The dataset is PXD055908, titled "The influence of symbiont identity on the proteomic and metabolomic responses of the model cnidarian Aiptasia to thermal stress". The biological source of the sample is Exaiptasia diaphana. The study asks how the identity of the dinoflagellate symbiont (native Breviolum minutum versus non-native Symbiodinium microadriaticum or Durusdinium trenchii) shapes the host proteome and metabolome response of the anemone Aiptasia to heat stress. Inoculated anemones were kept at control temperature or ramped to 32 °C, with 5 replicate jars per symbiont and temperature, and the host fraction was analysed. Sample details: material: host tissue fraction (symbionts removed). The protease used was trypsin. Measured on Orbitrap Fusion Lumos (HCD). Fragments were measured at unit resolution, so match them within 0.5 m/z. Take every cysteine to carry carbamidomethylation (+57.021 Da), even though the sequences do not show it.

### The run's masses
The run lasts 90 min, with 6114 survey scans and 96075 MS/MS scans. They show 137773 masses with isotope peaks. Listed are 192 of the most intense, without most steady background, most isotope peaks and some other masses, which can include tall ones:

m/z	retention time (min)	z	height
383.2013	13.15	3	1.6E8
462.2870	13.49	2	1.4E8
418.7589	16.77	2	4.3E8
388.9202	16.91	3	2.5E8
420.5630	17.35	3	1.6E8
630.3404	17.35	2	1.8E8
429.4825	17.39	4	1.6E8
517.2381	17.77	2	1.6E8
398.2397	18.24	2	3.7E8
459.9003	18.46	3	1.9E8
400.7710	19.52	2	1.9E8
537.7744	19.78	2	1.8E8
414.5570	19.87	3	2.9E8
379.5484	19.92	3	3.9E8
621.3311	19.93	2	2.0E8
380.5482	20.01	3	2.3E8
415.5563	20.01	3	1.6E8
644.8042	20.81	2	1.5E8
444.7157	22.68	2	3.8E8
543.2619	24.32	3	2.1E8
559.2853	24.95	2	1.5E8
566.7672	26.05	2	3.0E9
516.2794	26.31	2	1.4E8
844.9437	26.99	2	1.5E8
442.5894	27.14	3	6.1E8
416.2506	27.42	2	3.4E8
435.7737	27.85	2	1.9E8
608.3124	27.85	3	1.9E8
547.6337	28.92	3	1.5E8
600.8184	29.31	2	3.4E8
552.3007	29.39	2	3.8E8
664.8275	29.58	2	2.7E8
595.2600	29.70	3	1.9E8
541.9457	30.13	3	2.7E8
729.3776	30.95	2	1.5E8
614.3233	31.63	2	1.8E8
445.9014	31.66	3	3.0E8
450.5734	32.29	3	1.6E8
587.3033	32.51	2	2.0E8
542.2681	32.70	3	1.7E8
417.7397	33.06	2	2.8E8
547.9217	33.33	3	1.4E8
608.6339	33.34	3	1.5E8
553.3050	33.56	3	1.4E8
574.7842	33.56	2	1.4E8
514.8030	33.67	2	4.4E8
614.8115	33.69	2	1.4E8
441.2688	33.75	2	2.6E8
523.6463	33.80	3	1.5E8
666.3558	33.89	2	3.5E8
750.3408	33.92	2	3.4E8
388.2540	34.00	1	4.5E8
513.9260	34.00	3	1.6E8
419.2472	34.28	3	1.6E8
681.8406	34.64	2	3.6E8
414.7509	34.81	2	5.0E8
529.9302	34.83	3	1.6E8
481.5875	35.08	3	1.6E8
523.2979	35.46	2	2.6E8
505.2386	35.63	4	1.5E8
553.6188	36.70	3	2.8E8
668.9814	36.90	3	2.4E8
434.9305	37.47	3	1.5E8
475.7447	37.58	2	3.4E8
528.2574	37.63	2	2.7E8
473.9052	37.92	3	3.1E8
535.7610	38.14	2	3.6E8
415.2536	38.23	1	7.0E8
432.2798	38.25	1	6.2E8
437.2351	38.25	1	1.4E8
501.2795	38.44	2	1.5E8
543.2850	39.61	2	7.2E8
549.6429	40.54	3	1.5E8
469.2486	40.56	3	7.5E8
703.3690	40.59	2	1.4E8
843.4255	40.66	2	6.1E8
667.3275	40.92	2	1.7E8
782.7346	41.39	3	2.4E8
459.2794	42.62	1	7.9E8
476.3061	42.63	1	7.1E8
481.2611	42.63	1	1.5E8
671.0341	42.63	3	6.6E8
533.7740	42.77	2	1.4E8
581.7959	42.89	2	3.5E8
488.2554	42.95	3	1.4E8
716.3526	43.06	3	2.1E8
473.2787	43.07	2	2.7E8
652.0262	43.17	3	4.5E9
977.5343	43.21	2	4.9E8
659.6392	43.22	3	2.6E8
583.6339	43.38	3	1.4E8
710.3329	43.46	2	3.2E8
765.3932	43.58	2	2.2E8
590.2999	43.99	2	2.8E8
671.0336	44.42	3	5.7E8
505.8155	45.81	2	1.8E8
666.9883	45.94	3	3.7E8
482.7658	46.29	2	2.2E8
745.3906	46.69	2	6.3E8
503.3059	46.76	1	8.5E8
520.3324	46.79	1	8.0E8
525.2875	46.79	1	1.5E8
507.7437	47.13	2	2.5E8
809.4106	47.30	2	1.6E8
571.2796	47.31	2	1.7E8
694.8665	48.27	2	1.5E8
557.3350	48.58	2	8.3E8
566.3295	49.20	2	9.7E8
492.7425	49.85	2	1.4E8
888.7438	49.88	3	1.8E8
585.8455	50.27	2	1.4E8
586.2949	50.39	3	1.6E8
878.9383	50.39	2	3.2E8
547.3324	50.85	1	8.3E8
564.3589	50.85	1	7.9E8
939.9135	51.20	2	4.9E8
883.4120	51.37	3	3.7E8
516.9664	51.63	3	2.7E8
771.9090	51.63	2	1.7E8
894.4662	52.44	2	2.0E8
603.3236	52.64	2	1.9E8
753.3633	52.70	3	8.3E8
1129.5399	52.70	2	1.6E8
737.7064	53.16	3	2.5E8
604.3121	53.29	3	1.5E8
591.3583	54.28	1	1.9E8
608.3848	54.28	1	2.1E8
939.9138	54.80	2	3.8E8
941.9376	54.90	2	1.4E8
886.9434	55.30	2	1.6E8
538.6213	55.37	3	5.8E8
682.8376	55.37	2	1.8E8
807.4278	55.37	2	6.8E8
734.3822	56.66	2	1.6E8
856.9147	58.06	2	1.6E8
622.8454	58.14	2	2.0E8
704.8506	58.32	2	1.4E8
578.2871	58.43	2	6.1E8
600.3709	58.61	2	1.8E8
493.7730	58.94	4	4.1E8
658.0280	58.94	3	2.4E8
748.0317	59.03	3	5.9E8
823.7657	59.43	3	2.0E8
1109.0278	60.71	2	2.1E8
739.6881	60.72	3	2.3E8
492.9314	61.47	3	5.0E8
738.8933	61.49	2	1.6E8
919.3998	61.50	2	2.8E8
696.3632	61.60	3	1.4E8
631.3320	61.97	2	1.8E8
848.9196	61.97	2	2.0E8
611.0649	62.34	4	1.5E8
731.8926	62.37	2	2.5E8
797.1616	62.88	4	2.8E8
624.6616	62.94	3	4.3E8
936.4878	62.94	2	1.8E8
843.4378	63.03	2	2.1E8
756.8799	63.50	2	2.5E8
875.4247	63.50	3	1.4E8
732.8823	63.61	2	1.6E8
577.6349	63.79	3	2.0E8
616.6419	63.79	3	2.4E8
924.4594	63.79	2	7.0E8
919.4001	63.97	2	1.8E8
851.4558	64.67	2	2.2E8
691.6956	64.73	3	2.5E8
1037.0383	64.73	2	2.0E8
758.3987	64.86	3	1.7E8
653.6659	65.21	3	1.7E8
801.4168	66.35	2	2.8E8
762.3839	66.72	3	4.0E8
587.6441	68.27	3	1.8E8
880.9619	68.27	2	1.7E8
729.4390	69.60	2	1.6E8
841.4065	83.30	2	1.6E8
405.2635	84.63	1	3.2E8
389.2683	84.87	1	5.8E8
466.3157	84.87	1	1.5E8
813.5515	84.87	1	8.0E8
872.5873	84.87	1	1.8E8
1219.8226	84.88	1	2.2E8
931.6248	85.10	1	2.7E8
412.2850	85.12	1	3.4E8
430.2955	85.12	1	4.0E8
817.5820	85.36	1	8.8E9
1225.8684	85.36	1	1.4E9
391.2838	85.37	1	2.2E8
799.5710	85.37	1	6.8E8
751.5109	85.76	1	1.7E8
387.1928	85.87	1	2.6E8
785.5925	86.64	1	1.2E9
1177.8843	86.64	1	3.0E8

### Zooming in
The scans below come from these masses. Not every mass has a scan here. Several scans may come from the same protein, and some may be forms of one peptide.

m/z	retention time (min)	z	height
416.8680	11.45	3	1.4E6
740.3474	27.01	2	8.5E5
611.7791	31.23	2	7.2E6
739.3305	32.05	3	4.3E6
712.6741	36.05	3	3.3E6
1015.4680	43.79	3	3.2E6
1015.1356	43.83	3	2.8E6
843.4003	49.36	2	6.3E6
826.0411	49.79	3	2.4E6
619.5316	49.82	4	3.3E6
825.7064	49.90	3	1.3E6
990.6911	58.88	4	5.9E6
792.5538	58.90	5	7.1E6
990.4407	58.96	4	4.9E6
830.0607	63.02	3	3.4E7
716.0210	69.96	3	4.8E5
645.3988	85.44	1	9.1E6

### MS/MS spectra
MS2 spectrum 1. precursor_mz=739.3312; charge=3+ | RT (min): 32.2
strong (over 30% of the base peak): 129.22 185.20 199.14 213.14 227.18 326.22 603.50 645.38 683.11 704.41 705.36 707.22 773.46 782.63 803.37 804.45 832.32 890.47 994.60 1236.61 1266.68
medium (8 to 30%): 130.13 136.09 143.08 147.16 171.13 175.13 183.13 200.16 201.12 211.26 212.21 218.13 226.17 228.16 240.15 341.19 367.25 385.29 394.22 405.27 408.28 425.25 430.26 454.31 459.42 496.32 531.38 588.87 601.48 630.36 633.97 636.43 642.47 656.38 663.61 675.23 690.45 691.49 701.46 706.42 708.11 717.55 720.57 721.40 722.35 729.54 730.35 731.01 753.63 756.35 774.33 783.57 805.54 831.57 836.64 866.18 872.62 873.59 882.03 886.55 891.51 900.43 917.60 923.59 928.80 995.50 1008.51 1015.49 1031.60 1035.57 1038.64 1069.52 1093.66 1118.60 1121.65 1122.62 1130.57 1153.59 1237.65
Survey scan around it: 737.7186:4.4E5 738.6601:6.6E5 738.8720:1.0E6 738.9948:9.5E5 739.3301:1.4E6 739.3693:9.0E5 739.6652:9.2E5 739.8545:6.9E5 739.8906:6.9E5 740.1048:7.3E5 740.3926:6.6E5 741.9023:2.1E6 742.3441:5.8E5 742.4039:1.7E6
Assignments: 147.16: y1 +K | 394.22: y3 +CS | 531.38: y4 +H | 645.38: y5 +N | 773.46: y6 +Q | 886.55: y7 +I | 1015.49: y8 +E | 1130.57: y9 +D | 630.36: y10++ +E | 782.63: y13++ +SGC | 832.32: y14++ +V | 994.60: y17++ +PEV | 454.31: b4 | 129.22: y1-H2O | 756.35: y6-NH3 | 774.33: y6 isotope
Likeliest peptide: INPEVVSGCEDEIQNHCSK picked at isotope +1 (confidence 0.99)
Protein: Golgi apparatus protein 1 (A0A913YS66)

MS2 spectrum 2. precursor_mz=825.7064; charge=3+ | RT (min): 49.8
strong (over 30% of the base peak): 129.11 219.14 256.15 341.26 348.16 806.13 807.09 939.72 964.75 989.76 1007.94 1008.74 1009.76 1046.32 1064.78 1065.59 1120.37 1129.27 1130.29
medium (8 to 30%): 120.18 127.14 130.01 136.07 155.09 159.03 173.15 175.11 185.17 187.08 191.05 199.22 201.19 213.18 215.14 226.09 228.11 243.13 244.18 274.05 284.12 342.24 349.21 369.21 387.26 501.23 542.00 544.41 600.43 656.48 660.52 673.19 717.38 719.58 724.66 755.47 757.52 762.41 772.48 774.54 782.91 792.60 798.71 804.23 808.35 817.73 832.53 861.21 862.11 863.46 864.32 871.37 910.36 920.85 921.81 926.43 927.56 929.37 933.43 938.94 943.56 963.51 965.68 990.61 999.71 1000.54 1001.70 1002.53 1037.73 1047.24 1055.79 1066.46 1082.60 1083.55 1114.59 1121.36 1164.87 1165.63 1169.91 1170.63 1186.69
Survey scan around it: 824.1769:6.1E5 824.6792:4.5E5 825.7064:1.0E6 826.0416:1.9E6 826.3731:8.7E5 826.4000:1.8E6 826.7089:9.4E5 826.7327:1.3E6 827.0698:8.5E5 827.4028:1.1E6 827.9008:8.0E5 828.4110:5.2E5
Assignments: 175.11: y1 +R | 926.43: y7 | 1082.60: y8 +R | 724.66: y11++ +HLD | 806.13: y12++ +Y | 863.46: y13++ +D | 920.85: y14++ +D | 964.75: y15++ +S | 1007.94: y16++ +S | 1064.78: y17++ +L | 1129.27: y18++ +E | 1164.87: y19++ +A | 219.14: b2 +M[+15.9949]A | 348.16: b3 +E | 191.05: a2 | 136.07: Y immonium | 927.56: y7 isotope
Likeliest peptide: M[+15.9949]AELSSDDYHLDRPLFYACR (confidence 0.99)
Protein: Golgi apparatus protein 1 (A0A913YS66)

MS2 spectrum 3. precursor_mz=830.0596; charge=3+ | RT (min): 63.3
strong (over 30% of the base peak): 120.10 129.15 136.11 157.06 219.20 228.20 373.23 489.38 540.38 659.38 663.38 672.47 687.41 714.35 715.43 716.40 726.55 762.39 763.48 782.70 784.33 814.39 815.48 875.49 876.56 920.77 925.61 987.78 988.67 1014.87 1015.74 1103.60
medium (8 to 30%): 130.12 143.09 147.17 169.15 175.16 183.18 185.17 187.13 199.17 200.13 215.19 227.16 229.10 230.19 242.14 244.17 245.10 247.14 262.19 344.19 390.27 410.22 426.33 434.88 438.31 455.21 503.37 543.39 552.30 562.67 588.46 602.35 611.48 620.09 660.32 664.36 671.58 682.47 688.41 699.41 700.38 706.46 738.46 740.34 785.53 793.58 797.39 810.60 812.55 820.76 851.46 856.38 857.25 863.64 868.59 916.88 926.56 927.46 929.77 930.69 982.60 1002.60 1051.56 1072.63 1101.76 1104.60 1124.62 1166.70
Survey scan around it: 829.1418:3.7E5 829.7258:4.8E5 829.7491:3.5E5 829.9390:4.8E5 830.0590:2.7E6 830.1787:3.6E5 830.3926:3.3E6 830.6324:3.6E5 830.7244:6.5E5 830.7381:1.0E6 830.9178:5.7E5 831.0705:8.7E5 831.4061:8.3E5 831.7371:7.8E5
Assignments: 147.17: y1 +K | 262.19: y2 +D | 390.27: y3 +Q | 503.37: y4 +L | 663.38: y5 +C | 762.39: y6 +V | 875.49: y7 +L | 438.31: y7++ | 988.67: y8 +I | 1103.60: y9 +D | 552.30: y9++ | 540.38: b4 | 687.41: b5 +F | 344.19: b5++ | 784.33: b6 +P | 1124.62: b9 +PEN | 620.09: b10++ +N | 129.15: y1-H2O | 244.17: y2-H2O | 120.10: F immonium | 664.36: y5 isotope | 688.41: b5 isotope | 763.48: y6 isotope | 876.56: y7 isotope | 1104.60: y9 isotope
Likeliest peptide: LCHEFPPENNFDILVCLQDK (confidence 0.99)
Protein: Golgi apparatus protein 1 (A0A913YS66)

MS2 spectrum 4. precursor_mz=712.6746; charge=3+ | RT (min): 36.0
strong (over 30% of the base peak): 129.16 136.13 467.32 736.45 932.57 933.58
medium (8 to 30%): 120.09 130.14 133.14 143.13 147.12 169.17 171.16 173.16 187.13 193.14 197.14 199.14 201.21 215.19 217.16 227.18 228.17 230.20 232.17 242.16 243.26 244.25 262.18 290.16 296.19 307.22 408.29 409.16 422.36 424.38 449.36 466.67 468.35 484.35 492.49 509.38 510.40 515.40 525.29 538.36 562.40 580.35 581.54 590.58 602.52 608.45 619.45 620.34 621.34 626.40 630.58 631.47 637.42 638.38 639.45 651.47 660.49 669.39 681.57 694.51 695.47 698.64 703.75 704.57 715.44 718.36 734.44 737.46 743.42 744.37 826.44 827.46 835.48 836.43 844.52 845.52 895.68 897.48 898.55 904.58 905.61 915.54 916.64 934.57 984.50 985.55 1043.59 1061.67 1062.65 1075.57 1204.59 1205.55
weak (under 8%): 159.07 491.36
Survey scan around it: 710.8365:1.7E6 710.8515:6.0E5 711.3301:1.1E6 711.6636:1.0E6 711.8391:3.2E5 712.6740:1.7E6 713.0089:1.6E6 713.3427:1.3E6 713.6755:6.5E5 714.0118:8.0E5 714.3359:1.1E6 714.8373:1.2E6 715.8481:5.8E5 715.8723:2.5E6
Assignments: 147.12: y1 +K | 307.22: y2 +C | 408.29: y3 +T | 509.38: y4 +T | 637.42: y5 +Q | 736.45: y6 +V | 835.48: y7 +V | 932.57: y8 +P | 1061.67: y9 +E | 467.32: b4 | 580.35: b5 +L | 743.42: b6 +Y | 844.52: b7 +T | 1075.57: b9 +AC | 538.36: b9++ | 1204.59: b10 +E | 651.47: b11++ +P | 129.16: y1-H2O | 290.16: y2-NH3 | 491.36: y4-H2O | 620.34: y5-NH3 | 562.40: b5-H2O | 897.48: b8-H2O | 201.21: a2 | 915.54: b8 or b16++ | 136.13: Y immonium | 468.35: b4 isotope | 510.40: y4 isotope | 581.54: b5 isotope | 621.34: y5-NH3 isotope | 638.38: y5 isotope | 737.46: y6 isotope | 744.37: b6 isotope | 836.43: y7 isotope | 845.52: b7 isotope | 898.55: b8-H2O isotope | 933.58: y8 isotope | 1062.65: y9 isotope | 1205.55: b10 isotope
Likeliest peptide: IDHTLYTACEPVVQTTCK (confidence 0.99)
Protein: Golgi apparatus protein 1 (A0A913YS66)

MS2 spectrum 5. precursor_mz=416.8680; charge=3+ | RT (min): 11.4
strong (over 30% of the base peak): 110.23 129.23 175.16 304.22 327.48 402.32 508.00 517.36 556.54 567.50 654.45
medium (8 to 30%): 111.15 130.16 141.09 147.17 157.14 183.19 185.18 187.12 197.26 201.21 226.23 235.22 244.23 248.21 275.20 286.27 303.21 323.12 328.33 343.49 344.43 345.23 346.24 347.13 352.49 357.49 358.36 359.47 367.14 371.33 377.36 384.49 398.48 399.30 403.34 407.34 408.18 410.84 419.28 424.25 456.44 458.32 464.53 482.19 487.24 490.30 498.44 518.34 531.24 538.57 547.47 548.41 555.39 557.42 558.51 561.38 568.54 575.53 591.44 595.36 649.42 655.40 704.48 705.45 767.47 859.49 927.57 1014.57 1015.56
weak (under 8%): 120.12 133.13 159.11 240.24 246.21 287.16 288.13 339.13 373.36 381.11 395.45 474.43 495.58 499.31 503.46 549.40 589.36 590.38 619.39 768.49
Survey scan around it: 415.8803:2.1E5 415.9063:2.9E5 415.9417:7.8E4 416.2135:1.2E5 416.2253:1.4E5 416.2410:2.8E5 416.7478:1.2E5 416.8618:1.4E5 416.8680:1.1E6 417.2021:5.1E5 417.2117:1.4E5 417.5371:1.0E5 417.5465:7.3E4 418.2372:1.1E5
Assignments: 175.16: y1 +R | 303.21: y2 +Q | 402.32: y3 +V | 517.36: y4 +D | 654.45: y5 +H | 327.48: y5++ | 767.47: y6 +L | 384.49: y6++ | 927.57: y7 +C | 464.53: y7++ | 1014.57: y8 +S | 508.00: y8++ | 339.13: y8+++ | 556.54: y9++ +P | 235.22: b2 +HP | 482.19: b4 +SC | 595.36: b5 +L | 424.25: b7++ +HD | 157.14: y1-H2O | 286.27: y2-NH3 | 304.22: b3-H2O | 110.23: H immonium | 403.34: y3 isotope | 518.34: y4 isotope | 655.40: y5 isotope | 768.49: y6 isotope | 1015.56: y8 isotope
Likeliest peptide: HPSCLHDVQR (confidence 0.99)
Protein: Golgi apparatus protein 1 (A0A913YS66)

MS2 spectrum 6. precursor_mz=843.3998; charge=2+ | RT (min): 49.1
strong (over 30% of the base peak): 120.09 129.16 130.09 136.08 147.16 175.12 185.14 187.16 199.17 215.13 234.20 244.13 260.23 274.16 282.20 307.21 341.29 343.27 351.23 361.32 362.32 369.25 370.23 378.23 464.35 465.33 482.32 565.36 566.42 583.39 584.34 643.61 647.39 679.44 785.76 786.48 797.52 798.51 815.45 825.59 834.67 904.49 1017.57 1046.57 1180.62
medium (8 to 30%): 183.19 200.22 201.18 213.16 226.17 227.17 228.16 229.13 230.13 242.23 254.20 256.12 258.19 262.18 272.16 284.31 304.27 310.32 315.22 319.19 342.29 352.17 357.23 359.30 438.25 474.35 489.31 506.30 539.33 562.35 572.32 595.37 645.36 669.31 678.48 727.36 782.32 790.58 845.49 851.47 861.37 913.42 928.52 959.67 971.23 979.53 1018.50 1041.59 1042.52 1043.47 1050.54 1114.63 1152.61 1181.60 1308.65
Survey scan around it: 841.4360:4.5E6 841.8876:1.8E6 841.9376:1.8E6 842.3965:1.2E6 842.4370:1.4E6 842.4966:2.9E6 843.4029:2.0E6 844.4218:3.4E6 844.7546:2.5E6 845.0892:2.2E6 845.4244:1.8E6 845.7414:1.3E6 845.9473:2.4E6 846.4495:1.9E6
Assignments: 147.16: y1 +K | 307.21: y2 +C | 378.23: y3 +A | 506.30: y4 +Q | 669.31: y5 +Y | 782.32: y6 +L | 647.39: b5 | 904.49: b7 +QE | 1017.57: b8 +L | 1180.62: b9 +Y | 1308.65: b10 +Q | 129.16: y1-H2O | 489.31: y4-NH3 | 834.67: p-H2O++ | 120.09: F immonium | 136.08: Y immonium | 1018.50: b8 isotope | 1181.60: b9 isotope
Likeliest peptide: DFRLDQELYQACK (confidence 0.98)
Protein: Golgi apparatus protein 1 (A0A913YS66)

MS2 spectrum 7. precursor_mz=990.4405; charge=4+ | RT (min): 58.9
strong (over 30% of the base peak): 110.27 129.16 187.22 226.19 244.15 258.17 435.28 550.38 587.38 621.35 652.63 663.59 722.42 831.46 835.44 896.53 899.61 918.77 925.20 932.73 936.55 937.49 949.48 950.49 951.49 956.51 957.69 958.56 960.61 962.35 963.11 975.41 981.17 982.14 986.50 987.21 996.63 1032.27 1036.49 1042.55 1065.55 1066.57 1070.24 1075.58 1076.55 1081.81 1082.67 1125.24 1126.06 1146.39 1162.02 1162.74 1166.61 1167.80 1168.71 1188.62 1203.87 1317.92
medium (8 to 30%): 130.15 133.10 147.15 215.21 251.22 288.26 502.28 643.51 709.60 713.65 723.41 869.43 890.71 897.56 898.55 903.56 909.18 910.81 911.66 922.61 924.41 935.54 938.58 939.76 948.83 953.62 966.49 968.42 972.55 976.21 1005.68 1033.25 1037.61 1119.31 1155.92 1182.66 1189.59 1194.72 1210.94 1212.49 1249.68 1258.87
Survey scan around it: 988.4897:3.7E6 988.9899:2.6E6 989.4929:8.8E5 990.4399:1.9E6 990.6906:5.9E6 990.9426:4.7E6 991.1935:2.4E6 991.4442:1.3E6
Assignments: 147.15: y1 +K | 435.28: y3 +CQ | 550.38: y4 +D | 621.35: y5 +A | 722.42: y6 +T | 835.44: y7 +L | 936.55: y8 +T | 1065.55: y9 +E | 1166.61: y10 +T | 975.41: y16++ | 1032.27: y17++ +L | 1081.81: y18++ +V | 1146.39: y19++ +E | 1317.92: y22++ +TQN | 1125.24: y28+++ | 1210.94: y30+++ +KE | 215.21: b2 +IT | 587.38: b5 +DKE | 831.46: b7 +ED | 1075.58: b9 +ED | 1188.62: b10 +I | 663.59: b11++ +H | 899.61: b15++ | 1005.68: b17++ +VL | 1070.24: b18++ +E | 129.16: y1-H2O | 966.49: y16-H2O++ | 187.22: a2 | 110.27: H immonium | 723.41: y6 isotope | 1066.57: y9 isotope | 1076.55: b9 isotope | 1189.59: b10 isotope
Likeliest peptide: ITDKEEDEDIHTQNEVLECLEDHTETLTADCQK (confidence 0.99)
Protein: Golgi apparatus protein 1 (A0A913YS66)

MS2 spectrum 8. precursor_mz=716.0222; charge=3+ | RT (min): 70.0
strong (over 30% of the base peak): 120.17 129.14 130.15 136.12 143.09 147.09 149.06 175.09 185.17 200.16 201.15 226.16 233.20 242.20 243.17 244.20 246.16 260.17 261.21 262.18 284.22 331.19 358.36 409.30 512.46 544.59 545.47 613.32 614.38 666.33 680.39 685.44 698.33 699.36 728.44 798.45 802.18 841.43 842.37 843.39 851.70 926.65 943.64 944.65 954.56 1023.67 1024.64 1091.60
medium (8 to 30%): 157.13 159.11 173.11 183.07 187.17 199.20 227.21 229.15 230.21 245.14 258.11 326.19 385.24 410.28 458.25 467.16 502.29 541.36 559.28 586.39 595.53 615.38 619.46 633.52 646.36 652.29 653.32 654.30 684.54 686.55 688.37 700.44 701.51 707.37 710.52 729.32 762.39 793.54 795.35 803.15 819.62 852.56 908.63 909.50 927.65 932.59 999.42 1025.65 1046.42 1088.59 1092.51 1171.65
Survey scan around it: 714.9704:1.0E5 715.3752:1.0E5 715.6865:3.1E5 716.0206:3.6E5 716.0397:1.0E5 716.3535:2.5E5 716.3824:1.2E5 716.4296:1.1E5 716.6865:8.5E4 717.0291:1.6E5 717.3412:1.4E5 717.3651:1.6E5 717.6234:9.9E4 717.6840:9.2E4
Assignments: 147.09: y1 +K | 262.18: y2 +D | 409.30: y3 +F | 613.32: y5 +GF | 841.43: y7 +ID | 954.56: y8 +L | 1091.60: y9 +H | 802.18: y13++ | 851.70: y14++ +V | 943.64: y16++ +AI | 260.17: b2 +MQ | 331.19: b3 +A | 795.35: b14++ | 129.14: y1-H2O | 728.44: y6 or y12++ | 120.17: F immonium | 136.12: Y immonium | 1092.51: y9 isotope
Likeliest peptide: MQAIVFSNYHLIDGFFDK picked at isotope +1 (confidence 0.99)
Protein: Golgi apparatus protein 1 (A0A913YS66)

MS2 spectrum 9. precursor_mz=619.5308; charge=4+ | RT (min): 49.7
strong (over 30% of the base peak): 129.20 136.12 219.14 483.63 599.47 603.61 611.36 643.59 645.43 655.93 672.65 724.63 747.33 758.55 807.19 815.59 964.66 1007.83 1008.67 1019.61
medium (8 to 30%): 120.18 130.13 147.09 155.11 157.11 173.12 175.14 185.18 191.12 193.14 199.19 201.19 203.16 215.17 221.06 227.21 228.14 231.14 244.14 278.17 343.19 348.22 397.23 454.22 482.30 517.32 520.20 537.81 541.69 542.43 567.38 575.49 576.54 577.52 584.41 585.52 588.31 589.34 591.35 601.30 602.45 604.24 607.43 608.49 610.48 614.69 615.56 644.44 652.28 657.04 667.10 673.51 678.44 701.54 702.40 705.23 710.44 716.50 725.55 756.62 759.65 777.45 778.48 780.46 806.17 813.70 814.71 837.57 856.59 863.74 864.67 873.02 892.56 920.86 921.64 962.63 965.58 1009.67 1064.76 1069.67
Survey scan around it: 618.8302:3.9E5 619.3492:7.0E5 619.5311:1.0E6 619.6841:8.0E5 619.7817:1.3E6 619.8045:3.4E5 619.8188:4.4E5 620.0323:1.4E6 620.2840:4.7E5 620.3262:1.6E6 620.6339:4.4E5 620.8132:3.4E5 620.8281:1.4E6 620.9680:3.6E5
The same neutral mass as scan 2, at another charge and at about the same time. Recurring here: that scan's y1, y11++, y12++, y13++, y14++, y15++, y16++ and y17++.
Assignments: 175.14: y1 +R | 716.50: y5 | 599.47: y9++ | 655.93: y10++ +L | 724.63: y11++ +H | 483.63: y11+++ | 806.17: y12++ +Y | 863.74: y13++ +D | 920.86: y14++ +D | 964.66: y15++ +S | 643.59: y15+++ | 1007.83: y16++ +S | 672.65: y16+++ | 1064.76: y17++ +L | 219.14: b2 +M[+15.9949]A | 348.22: b3 +E | 157.11: y1-H2O | 191.12: a2 | 136.12: Y immonium
Likeliest peptide: M[+15.9949]AELSSDDYHLDRPLFYACR (confidence 0.99)
Protein: Golgi apparatus protein 1 (A0A913YS66)

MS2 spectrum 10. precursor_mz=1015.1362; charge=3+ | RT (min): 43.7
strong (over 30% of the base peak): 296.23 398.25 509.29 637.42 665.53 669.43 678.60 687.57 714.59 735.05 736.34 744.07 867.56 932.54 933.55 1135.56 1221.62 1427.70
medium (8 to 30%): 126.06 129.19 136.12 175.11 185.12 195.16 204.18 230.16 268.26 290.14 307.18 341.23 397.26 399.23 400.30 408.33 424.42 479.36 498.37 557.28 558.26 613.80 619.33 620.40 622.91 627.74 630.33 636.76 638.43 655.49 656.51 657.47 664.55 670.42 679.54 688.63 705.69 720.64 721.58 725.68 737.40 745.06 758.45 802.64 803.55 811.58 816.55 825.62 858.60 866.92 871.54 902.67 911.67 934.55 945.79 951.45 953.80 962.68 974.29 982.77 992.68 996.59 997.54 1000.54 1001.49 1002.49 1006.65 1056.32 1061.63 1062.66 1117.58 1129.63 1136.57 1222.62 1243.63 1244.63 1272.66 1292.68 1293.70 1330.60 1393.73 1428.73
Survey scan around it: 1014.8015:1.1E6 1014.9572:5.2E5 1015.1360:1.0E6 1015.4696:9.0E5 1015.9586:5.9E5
Assignments: 307.18: y2 +CK | 408.33: y3 +T | 509.29: y4 +T | 637.42: y5 +Q | 736.34: y6 +V | 932.54: y8 +PV | 1061.63: y9 +E | 1221.62: y10 +C | 1292.68: y11 +A | 1393.73: y12 +T | 1135.56: b11 | 1272.66: b12 +H | 687.57: b13++ +T | 744.07: b14++ +L | 825.62: b15++ +Y | 911.67: b17++ +TA | 1056.32: b19++ +CE | 129.19: y1-H2O | 290.14: y2-NH3 | 619.33: y5-H2O | 341.23: b4-H2O | 398.25: b5-H2O | 1002.49: b10-H2O | 1117.58: b11-H2O | 678.60: b13-H2O++ | 735.05: b14-H2O++ | 816.55: b15-H2O++ | 636.76: b12++ or y16+++ | 136.12: Y immonium | 638.43: y5 isotope | 737.40: y6 isotope | 933.55: y8 isotope | 1136.57: b11 isotope | 1222.62: y10 isotope | 1293.70: y11 isotope
Likeliest peptide: ETGAGGDYRIDHTLYTACEPVVQTTCK picked at isotope +1 (confidence 0.99)
Protein: Golgi apparatus protein 1 (A0A913YS66)

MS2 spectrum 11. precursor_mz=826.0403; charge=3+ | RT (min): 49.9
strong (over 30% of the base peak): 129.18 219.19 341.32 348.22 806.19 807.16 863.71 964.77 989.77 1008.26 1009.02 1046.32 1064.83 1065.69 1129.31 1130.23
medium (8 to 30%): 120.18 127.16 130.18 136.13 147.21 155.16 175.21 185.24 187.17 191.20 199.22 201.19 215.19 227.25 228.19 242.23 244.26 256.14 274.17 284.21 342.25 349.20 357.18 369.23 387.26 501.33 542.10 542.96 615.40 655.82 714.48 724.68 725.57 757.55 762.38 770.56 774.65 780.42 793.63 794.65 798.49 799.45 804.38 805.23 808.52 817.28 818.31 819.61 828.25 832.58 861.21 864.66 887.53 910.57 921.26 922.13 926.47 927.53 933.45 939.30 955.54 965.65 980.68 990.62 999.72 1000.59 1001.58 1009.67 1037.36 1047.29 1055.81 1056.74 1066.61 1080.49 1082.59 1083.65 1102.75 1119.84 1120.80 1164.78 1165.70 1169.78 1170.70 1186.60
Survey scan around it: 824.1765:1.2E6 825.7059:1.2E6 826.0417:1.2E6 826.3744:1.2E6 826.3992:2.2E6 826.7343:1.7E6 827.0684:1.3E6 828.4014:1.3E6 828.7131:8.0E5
Assignments: 175.21: y1 +R | 926.47: y7 | 1082.59: y8 +R | 655.82: y10++ +LD | 724.68: y11++ +H | 806.19: y12++ +Y | 863.71: y13++ +D | 921.26: y14++ +D | 964.77: y15++ +S | 1008.26: y16++ +S | 1064.83: y17++ +L | 1129.31: y18++ +E | 1164.78: y19++ +A | 219.19: b2 +M[+15.9949]A | 348.22: b3 +E | 136.13: Y immonium | 927.53: y7 isotope
Likeliest peptide: M[+15.9949]AELSSDDYHLDRPLFYACR picked at isotope +1 (confidence 0.99)
Protein: Golgi apparatus protein 1 (A0A913YS66)

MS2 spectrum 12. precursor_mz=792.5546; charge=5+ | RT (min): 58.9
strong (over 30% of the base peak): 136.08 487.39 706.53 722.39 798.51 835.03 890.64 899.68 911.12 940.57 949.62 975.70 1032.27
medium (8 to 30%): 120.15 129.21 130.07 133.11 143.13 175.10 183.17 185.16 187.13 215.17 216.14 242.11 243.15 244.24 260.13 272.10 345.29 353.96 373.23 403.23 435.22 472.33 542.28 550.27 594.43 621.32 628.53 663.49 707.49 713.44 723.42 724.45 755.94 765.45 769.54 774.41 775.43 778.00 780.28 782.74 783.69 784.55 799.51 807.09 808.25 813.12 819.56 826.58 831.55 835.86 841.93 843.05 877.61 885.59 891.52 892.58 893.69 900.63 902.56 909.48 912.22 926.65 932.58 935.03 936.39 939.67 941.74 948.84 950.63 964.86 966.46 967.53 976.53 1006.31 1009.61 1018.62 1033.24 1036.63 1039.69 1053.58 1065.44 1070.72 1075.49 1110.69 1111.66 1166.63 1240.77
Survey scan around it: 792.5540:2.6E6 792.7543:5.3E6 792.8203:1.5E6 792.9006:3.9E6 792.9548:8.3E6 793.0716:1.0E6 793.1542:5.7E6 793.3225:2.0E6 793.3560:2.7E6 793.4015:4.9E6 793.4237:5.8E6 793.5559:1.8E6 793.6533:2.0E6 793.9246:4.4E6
The same neutral mass as scan 7, in a different charge state and at about the same time. Shared peaks include scan 7's y4, y5, y6, y8, y9, y10, y16++ and y17++.
Assignments: 435.22: y3 +CQK | 550.27: y4 +D | 621.32: y5 +A | 722.39: y6 +T | 936.39: y8 +TL | 1065.44: y9 +E | 1166.63: y10 +T | 911.12: y15++ | 975.70: y16++ +E | 1032.27: y17++ +L | 215.17: b2 +IT | 1075.49: b9 | 663.49: b11++ +IH | 778.00: b13++ +TQ | 835.03: b14++ +N | 899.68: b15++ +E | 723.42: y6 isotope
Likeliest peptide: ITDKEEDEDIHTQNEVLECLEDHTETLTADCQK (confidence 0.99)
Protein: Golgi apparatus protein 1 (A0A913YS66)

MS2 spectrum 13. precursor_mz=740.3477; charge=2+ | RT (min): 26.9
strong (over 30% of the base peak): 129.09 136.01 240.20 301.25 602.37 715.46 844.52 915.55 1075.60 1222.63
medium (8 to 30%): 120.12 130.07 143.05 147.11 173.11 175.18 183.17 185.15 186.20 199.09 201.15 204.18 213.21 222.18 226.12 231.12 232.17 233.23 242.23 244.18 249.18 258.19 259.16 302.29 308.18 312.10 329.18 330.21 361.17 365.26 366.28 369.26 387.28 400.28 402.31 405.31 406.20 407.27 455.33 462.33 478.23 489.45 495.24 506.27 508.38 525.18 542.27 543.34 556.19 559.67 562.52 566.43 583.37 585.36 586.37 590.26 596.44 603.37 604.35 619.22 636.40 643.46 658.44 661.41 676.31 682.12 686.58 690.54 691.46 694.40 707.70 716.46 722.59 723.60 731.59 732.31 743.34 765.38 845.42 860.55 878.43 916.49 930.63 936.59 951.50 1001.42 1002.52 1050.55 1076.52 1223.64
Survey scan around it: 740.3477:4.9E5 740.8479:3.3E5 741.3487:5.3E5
Assignments: 175.18: y1 +R | 232.17: y2 +G | 361.17: y3 +E | 602.37: y6 +PSG | 715.46: y7 +I | 844.52: y8 +E | 915.55: y9 +A | 1075.60: y10 +C | 1222.63: y11 +F | 258.19: b2 +EK | 405.31: b3 +F | 636.40: b5 +CA | 765.38: b6 +E | 878.43: b7 +I | 400.28: y4-H2O | 585.36: y6-NH3 | 240.20: b2-H2O | 387.28: b3-H2O | 731.59: p-H2O++ | 120.12: F immonium | 603.37: y6 isotope | 716.46: y7 isotope | 845.42: y8 isotope | 916.49: y9 isotope | 1076.52: y10 isotope | 1223.64: y11 isotope
Likeliest peptide: EKFCAEIPSGEGR (confidence 0.99)
Protein: Golgi apparatus protein 1 (A0A913YS66)

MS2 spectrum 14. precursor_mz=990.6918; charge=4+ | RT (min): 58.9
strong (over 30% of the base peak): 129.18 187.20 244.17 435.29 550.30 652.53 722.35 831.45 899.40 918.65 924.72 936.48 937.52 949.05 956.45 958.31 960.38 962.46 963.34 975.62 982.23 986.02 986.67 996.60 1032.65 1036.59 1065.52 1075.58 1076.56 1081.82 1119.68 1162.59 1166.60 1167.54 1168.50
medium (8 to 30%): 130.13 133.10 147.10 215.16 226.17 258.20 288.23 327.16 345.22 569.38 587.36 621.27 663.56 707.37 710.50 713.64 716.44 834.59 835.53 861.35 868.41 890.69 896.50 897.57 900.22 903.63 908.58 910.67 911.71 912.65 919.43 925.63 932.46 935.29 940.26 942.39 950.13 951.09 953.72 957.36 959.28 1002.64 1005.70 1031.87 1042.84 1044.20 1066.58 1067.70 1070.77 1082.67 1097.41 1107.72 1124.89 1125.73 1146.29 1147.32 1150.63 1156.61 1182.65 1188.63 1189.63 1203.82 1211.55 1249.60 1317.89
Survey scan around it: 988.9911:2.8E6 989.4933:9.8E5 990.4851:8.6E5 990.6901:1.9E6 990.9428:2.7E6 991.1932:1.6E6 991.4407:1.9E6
Assignments: 147.10: y1 +K | 435.29: y3 +CQ | 550.30: y4 +D | 621.27: y5 +A | 722.35: y6 +T | 835.53: y7 +L | 936.48: y8 +T | 1065.52: y9 +E | 1166.60: y10 +T | 652.53: y11++ +H | 975.62: y16++ | 1146.29: y19++ +EVL | 1317.89: y22++ +TQN | 924.72: y23+++ +H | 962.46: y24+++ +I | 215.16: b2 +IT | 587.36: b5 +DKE | 716.44: b6 +E | 831.45: b7 +D | 960.38: b8 +E | 1075.58: b9 +D | 1188.63: b10 +I | 663.56: b11++ +H | 899.40: b15++ | 949.05: b16++ +V | 1005.70: b17++ +L | 129.18: y1-H2O | 258.20: y2-NH3 | 569.38: b5-H2O | 187.20: a2 | 1081.82: y18++ or y27+++ | 986.02: p-H2O++++ | 1066.58: y9 isotope | 1076.56: b9 isotope | 1167.54: y10 isotope | 1189.63: b10 isotope
Likeliest peptide: ITDKEEDEDIHTQNEVLECLEDHTETLTADCQK picked at isotope +1 (confidence 0.99)
Protein: Golgi apparatus protein 1 (A0A913YS66)

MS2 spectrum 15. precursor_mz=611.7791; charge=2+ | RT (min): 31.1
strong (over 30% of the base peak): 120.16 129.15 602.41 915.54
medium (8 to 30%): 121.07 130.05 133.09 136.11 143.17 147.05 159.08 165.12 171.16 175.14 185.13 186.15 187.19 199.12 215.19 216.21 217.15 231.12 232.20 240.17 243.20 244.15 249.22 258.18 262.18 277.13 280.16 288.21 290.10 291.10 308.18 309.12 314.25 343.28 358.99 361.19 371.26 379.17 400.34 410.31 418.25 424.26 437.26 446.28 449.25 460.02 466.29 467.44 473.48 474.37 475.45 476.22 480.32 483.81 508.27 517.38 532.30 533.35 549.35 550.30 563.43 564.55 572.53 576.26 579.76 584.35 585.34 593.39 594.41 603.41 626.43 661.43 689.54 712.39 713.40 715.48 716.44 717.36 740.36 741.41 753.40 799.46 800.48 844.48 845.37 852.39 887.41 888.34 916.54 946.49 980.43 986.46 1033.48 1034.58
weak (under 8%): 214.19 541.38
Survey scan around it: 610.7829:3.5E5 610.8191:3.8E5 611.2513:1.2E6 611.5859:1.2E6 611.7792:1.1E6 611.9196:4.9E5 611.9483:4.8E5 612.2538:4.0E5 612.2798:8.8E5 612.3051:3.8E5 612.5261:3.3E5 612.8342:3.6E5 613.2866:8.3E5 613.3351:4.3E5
Relative to scan 13, the neutral mass is about 257.14 Da lighter. Shared peaks include scan 13's y1, y2, y6, y7 and y9. Shifted by that mass: that scan's b5 to 379.17 (b3 here), b6 to 508.27 (b4 here).
Assignments: 175.14: y1 +R | 232.20: y2 +G | 418.25: y4 +GE | 602.41: y6 +PS | 715.48: y7 +I | 915.54: y9 +AE | 308.18: b2 +FC | 379.17: b3 +A | 508.27: b4 +E | 214.19: y2-H2O | 215.19: y2-NH3 | 343.28: y3-H2O | 584.35: y6-H2O | 585.34: y6-NH3 | 290.10: b2-H2O | 280.16: a2 | 361.19: b3-H2O or y3 | 844.48: y8 or b8-H2O | 603.41: y6 isotope | 716.44: y7 isotope | 916.54: y9 isotope
Likeliest peptide: FCAEIPSGEGR (confidence 0.99)
Protein: Golgi apparatus protein 1 (A0A913YS66)

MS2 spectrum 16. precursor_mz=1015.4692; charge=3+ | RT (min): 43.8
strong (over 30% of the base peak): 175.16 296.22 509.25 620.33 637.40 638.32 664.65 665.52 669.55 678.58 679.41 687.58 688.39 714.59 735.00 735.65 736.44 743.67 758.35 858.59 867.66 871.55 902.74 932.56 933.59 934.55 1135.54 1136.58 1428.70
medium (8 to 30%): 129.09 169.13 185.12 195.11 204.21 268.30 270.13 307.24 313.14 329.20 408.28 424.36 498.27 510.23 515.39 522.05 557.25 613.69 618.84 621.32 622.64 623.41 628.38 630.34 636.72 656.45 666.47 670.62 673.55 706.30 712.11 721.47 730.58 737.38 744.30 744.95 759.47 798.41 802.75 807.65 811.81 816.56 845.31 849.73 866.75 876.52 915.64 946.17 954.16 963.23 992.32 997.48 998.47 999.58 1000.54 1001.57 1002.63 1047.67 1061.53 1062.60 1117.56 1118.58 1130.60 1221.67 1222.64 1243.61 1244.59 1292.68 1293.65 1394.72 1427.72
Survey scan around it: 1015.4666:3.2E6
Assignments: 307.24: y2 +CK | 408.28: y3 +T | 509.25: y4 +T | 637.40: y5 +Q | 736.44: y6 +V | 932.56: y8 +PV | 1061.53: y9 +E | 1221.67: y10 +C | 1292.68: y11 +A | 1135.54: b11 | 687.58: b13++ +HT | 743.67: b14++ +L | 620.33: y5-NH3 | 270.13: b3-H2O | 1117.56: b11-H2O | 678.58: b13-H2O++ | 735.00: b14-H2O++ | 816.56: b15-H2O++ | 638.32: y5 isotope | 737.38: y6 isotope | 1118.58: b11-H2O isotope | 1136.58: b11 isotope | 1293.65: y11 isotope
Likeliest peptide: ETGAGGDYRIDHTLYTACEPVVQTTCK picked at isotope +2 (confidence 0.99)
Protein: Golgi apparatus protein 1 (A0A913YS66)

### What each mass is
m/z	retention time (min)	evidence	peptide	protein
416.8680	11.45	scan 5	HPSCLHDVQR	Golgi apparatus protein 1 (A0A913YS66)
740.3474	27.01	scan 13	EKFCAEIPSGEGR	Golgi apparatus protein 1 (A0A913YS66)
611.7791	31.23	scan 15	FCAEIPSGEGR	Golgi apparatus protein 1 (A0A913YS66)
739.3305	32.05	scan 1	INPEVVSGCEDEIQNHCSK picked at isotope +1	Golgi apparatus protein 1 (A0A913YS66)
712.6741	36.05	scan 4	IDHTLYTACEPVVQTTCK	Golgi apparatus protein 1 (A0A913YS66)
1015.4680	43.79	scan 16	ETGAGGDYRIDHTLYTACEPVVQTTCK picked at isotope +2	Golgi apparatus protein 1 (A0A913YS66)
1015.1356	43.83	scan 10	ETGAGGDYRIDHTLYTACEPVVQTTCK picked at isotope +1	Golgi apparatus protein 1 (A0A913YS66)
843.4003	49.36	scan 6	DFRLDQELYQACK	Golgi apparatus protein 1 (A0A913YS66)
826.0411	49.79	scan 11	M[+15.9949]AELSSDDYHLDRPLFYACR picked at isotope +1	Golgi apparatus protein 1 (A0A913YS66)
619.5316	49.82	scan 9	M[+15.9949]AELSSDDYHLDRPLFYACR	Golgi apparatus protein 1 (A0A913YS66)
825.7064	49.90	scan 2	M[+15.9949]AELSSDDYHLDRPLFYACR	Golgi apparatus protein 1 (A0A913YS66)
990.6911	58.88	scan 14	ITDKEEDEDIHTQNEVLECLEDHTETLTADCQK picked at isotope +1	Golgi apparatus protein 1 (A0A913YS66)
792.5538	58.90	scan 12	ITDKEEDEDIHTQNEVLECLEDHTETLTADCQK	Golgi apparatus protein 1 (A0A913YS66)
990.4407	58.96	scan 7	ITDKEEDEDIHTQNEVLECLEDHTETLTADCQK	Golgi apparatus protein 1 (A0A913YS66)
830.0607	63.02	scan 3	LCHEFPPENNFDILVCLQDK	Golgi apparatus protein 1 (A0A913YS66)
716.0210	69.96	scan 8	MQAIVFSNYHLIDGFFDK picked at isotope +1	Golgi apparatus protein 1 (A0A913YS66)
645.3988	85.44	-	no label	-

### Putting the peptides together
- Scans 1, 2, 3, 4, 5, 6, 7, 8, 9, 10, 11, 12, 13, 14, 15 and 16: 11 peptides of Golgi apparatus protein 1 (A0A913YS66). These scans cover residues 107-136, 218-235, 248-280, 285-304, 308-320, 386-404, 440-466 and 508-520 of its 1172 residues.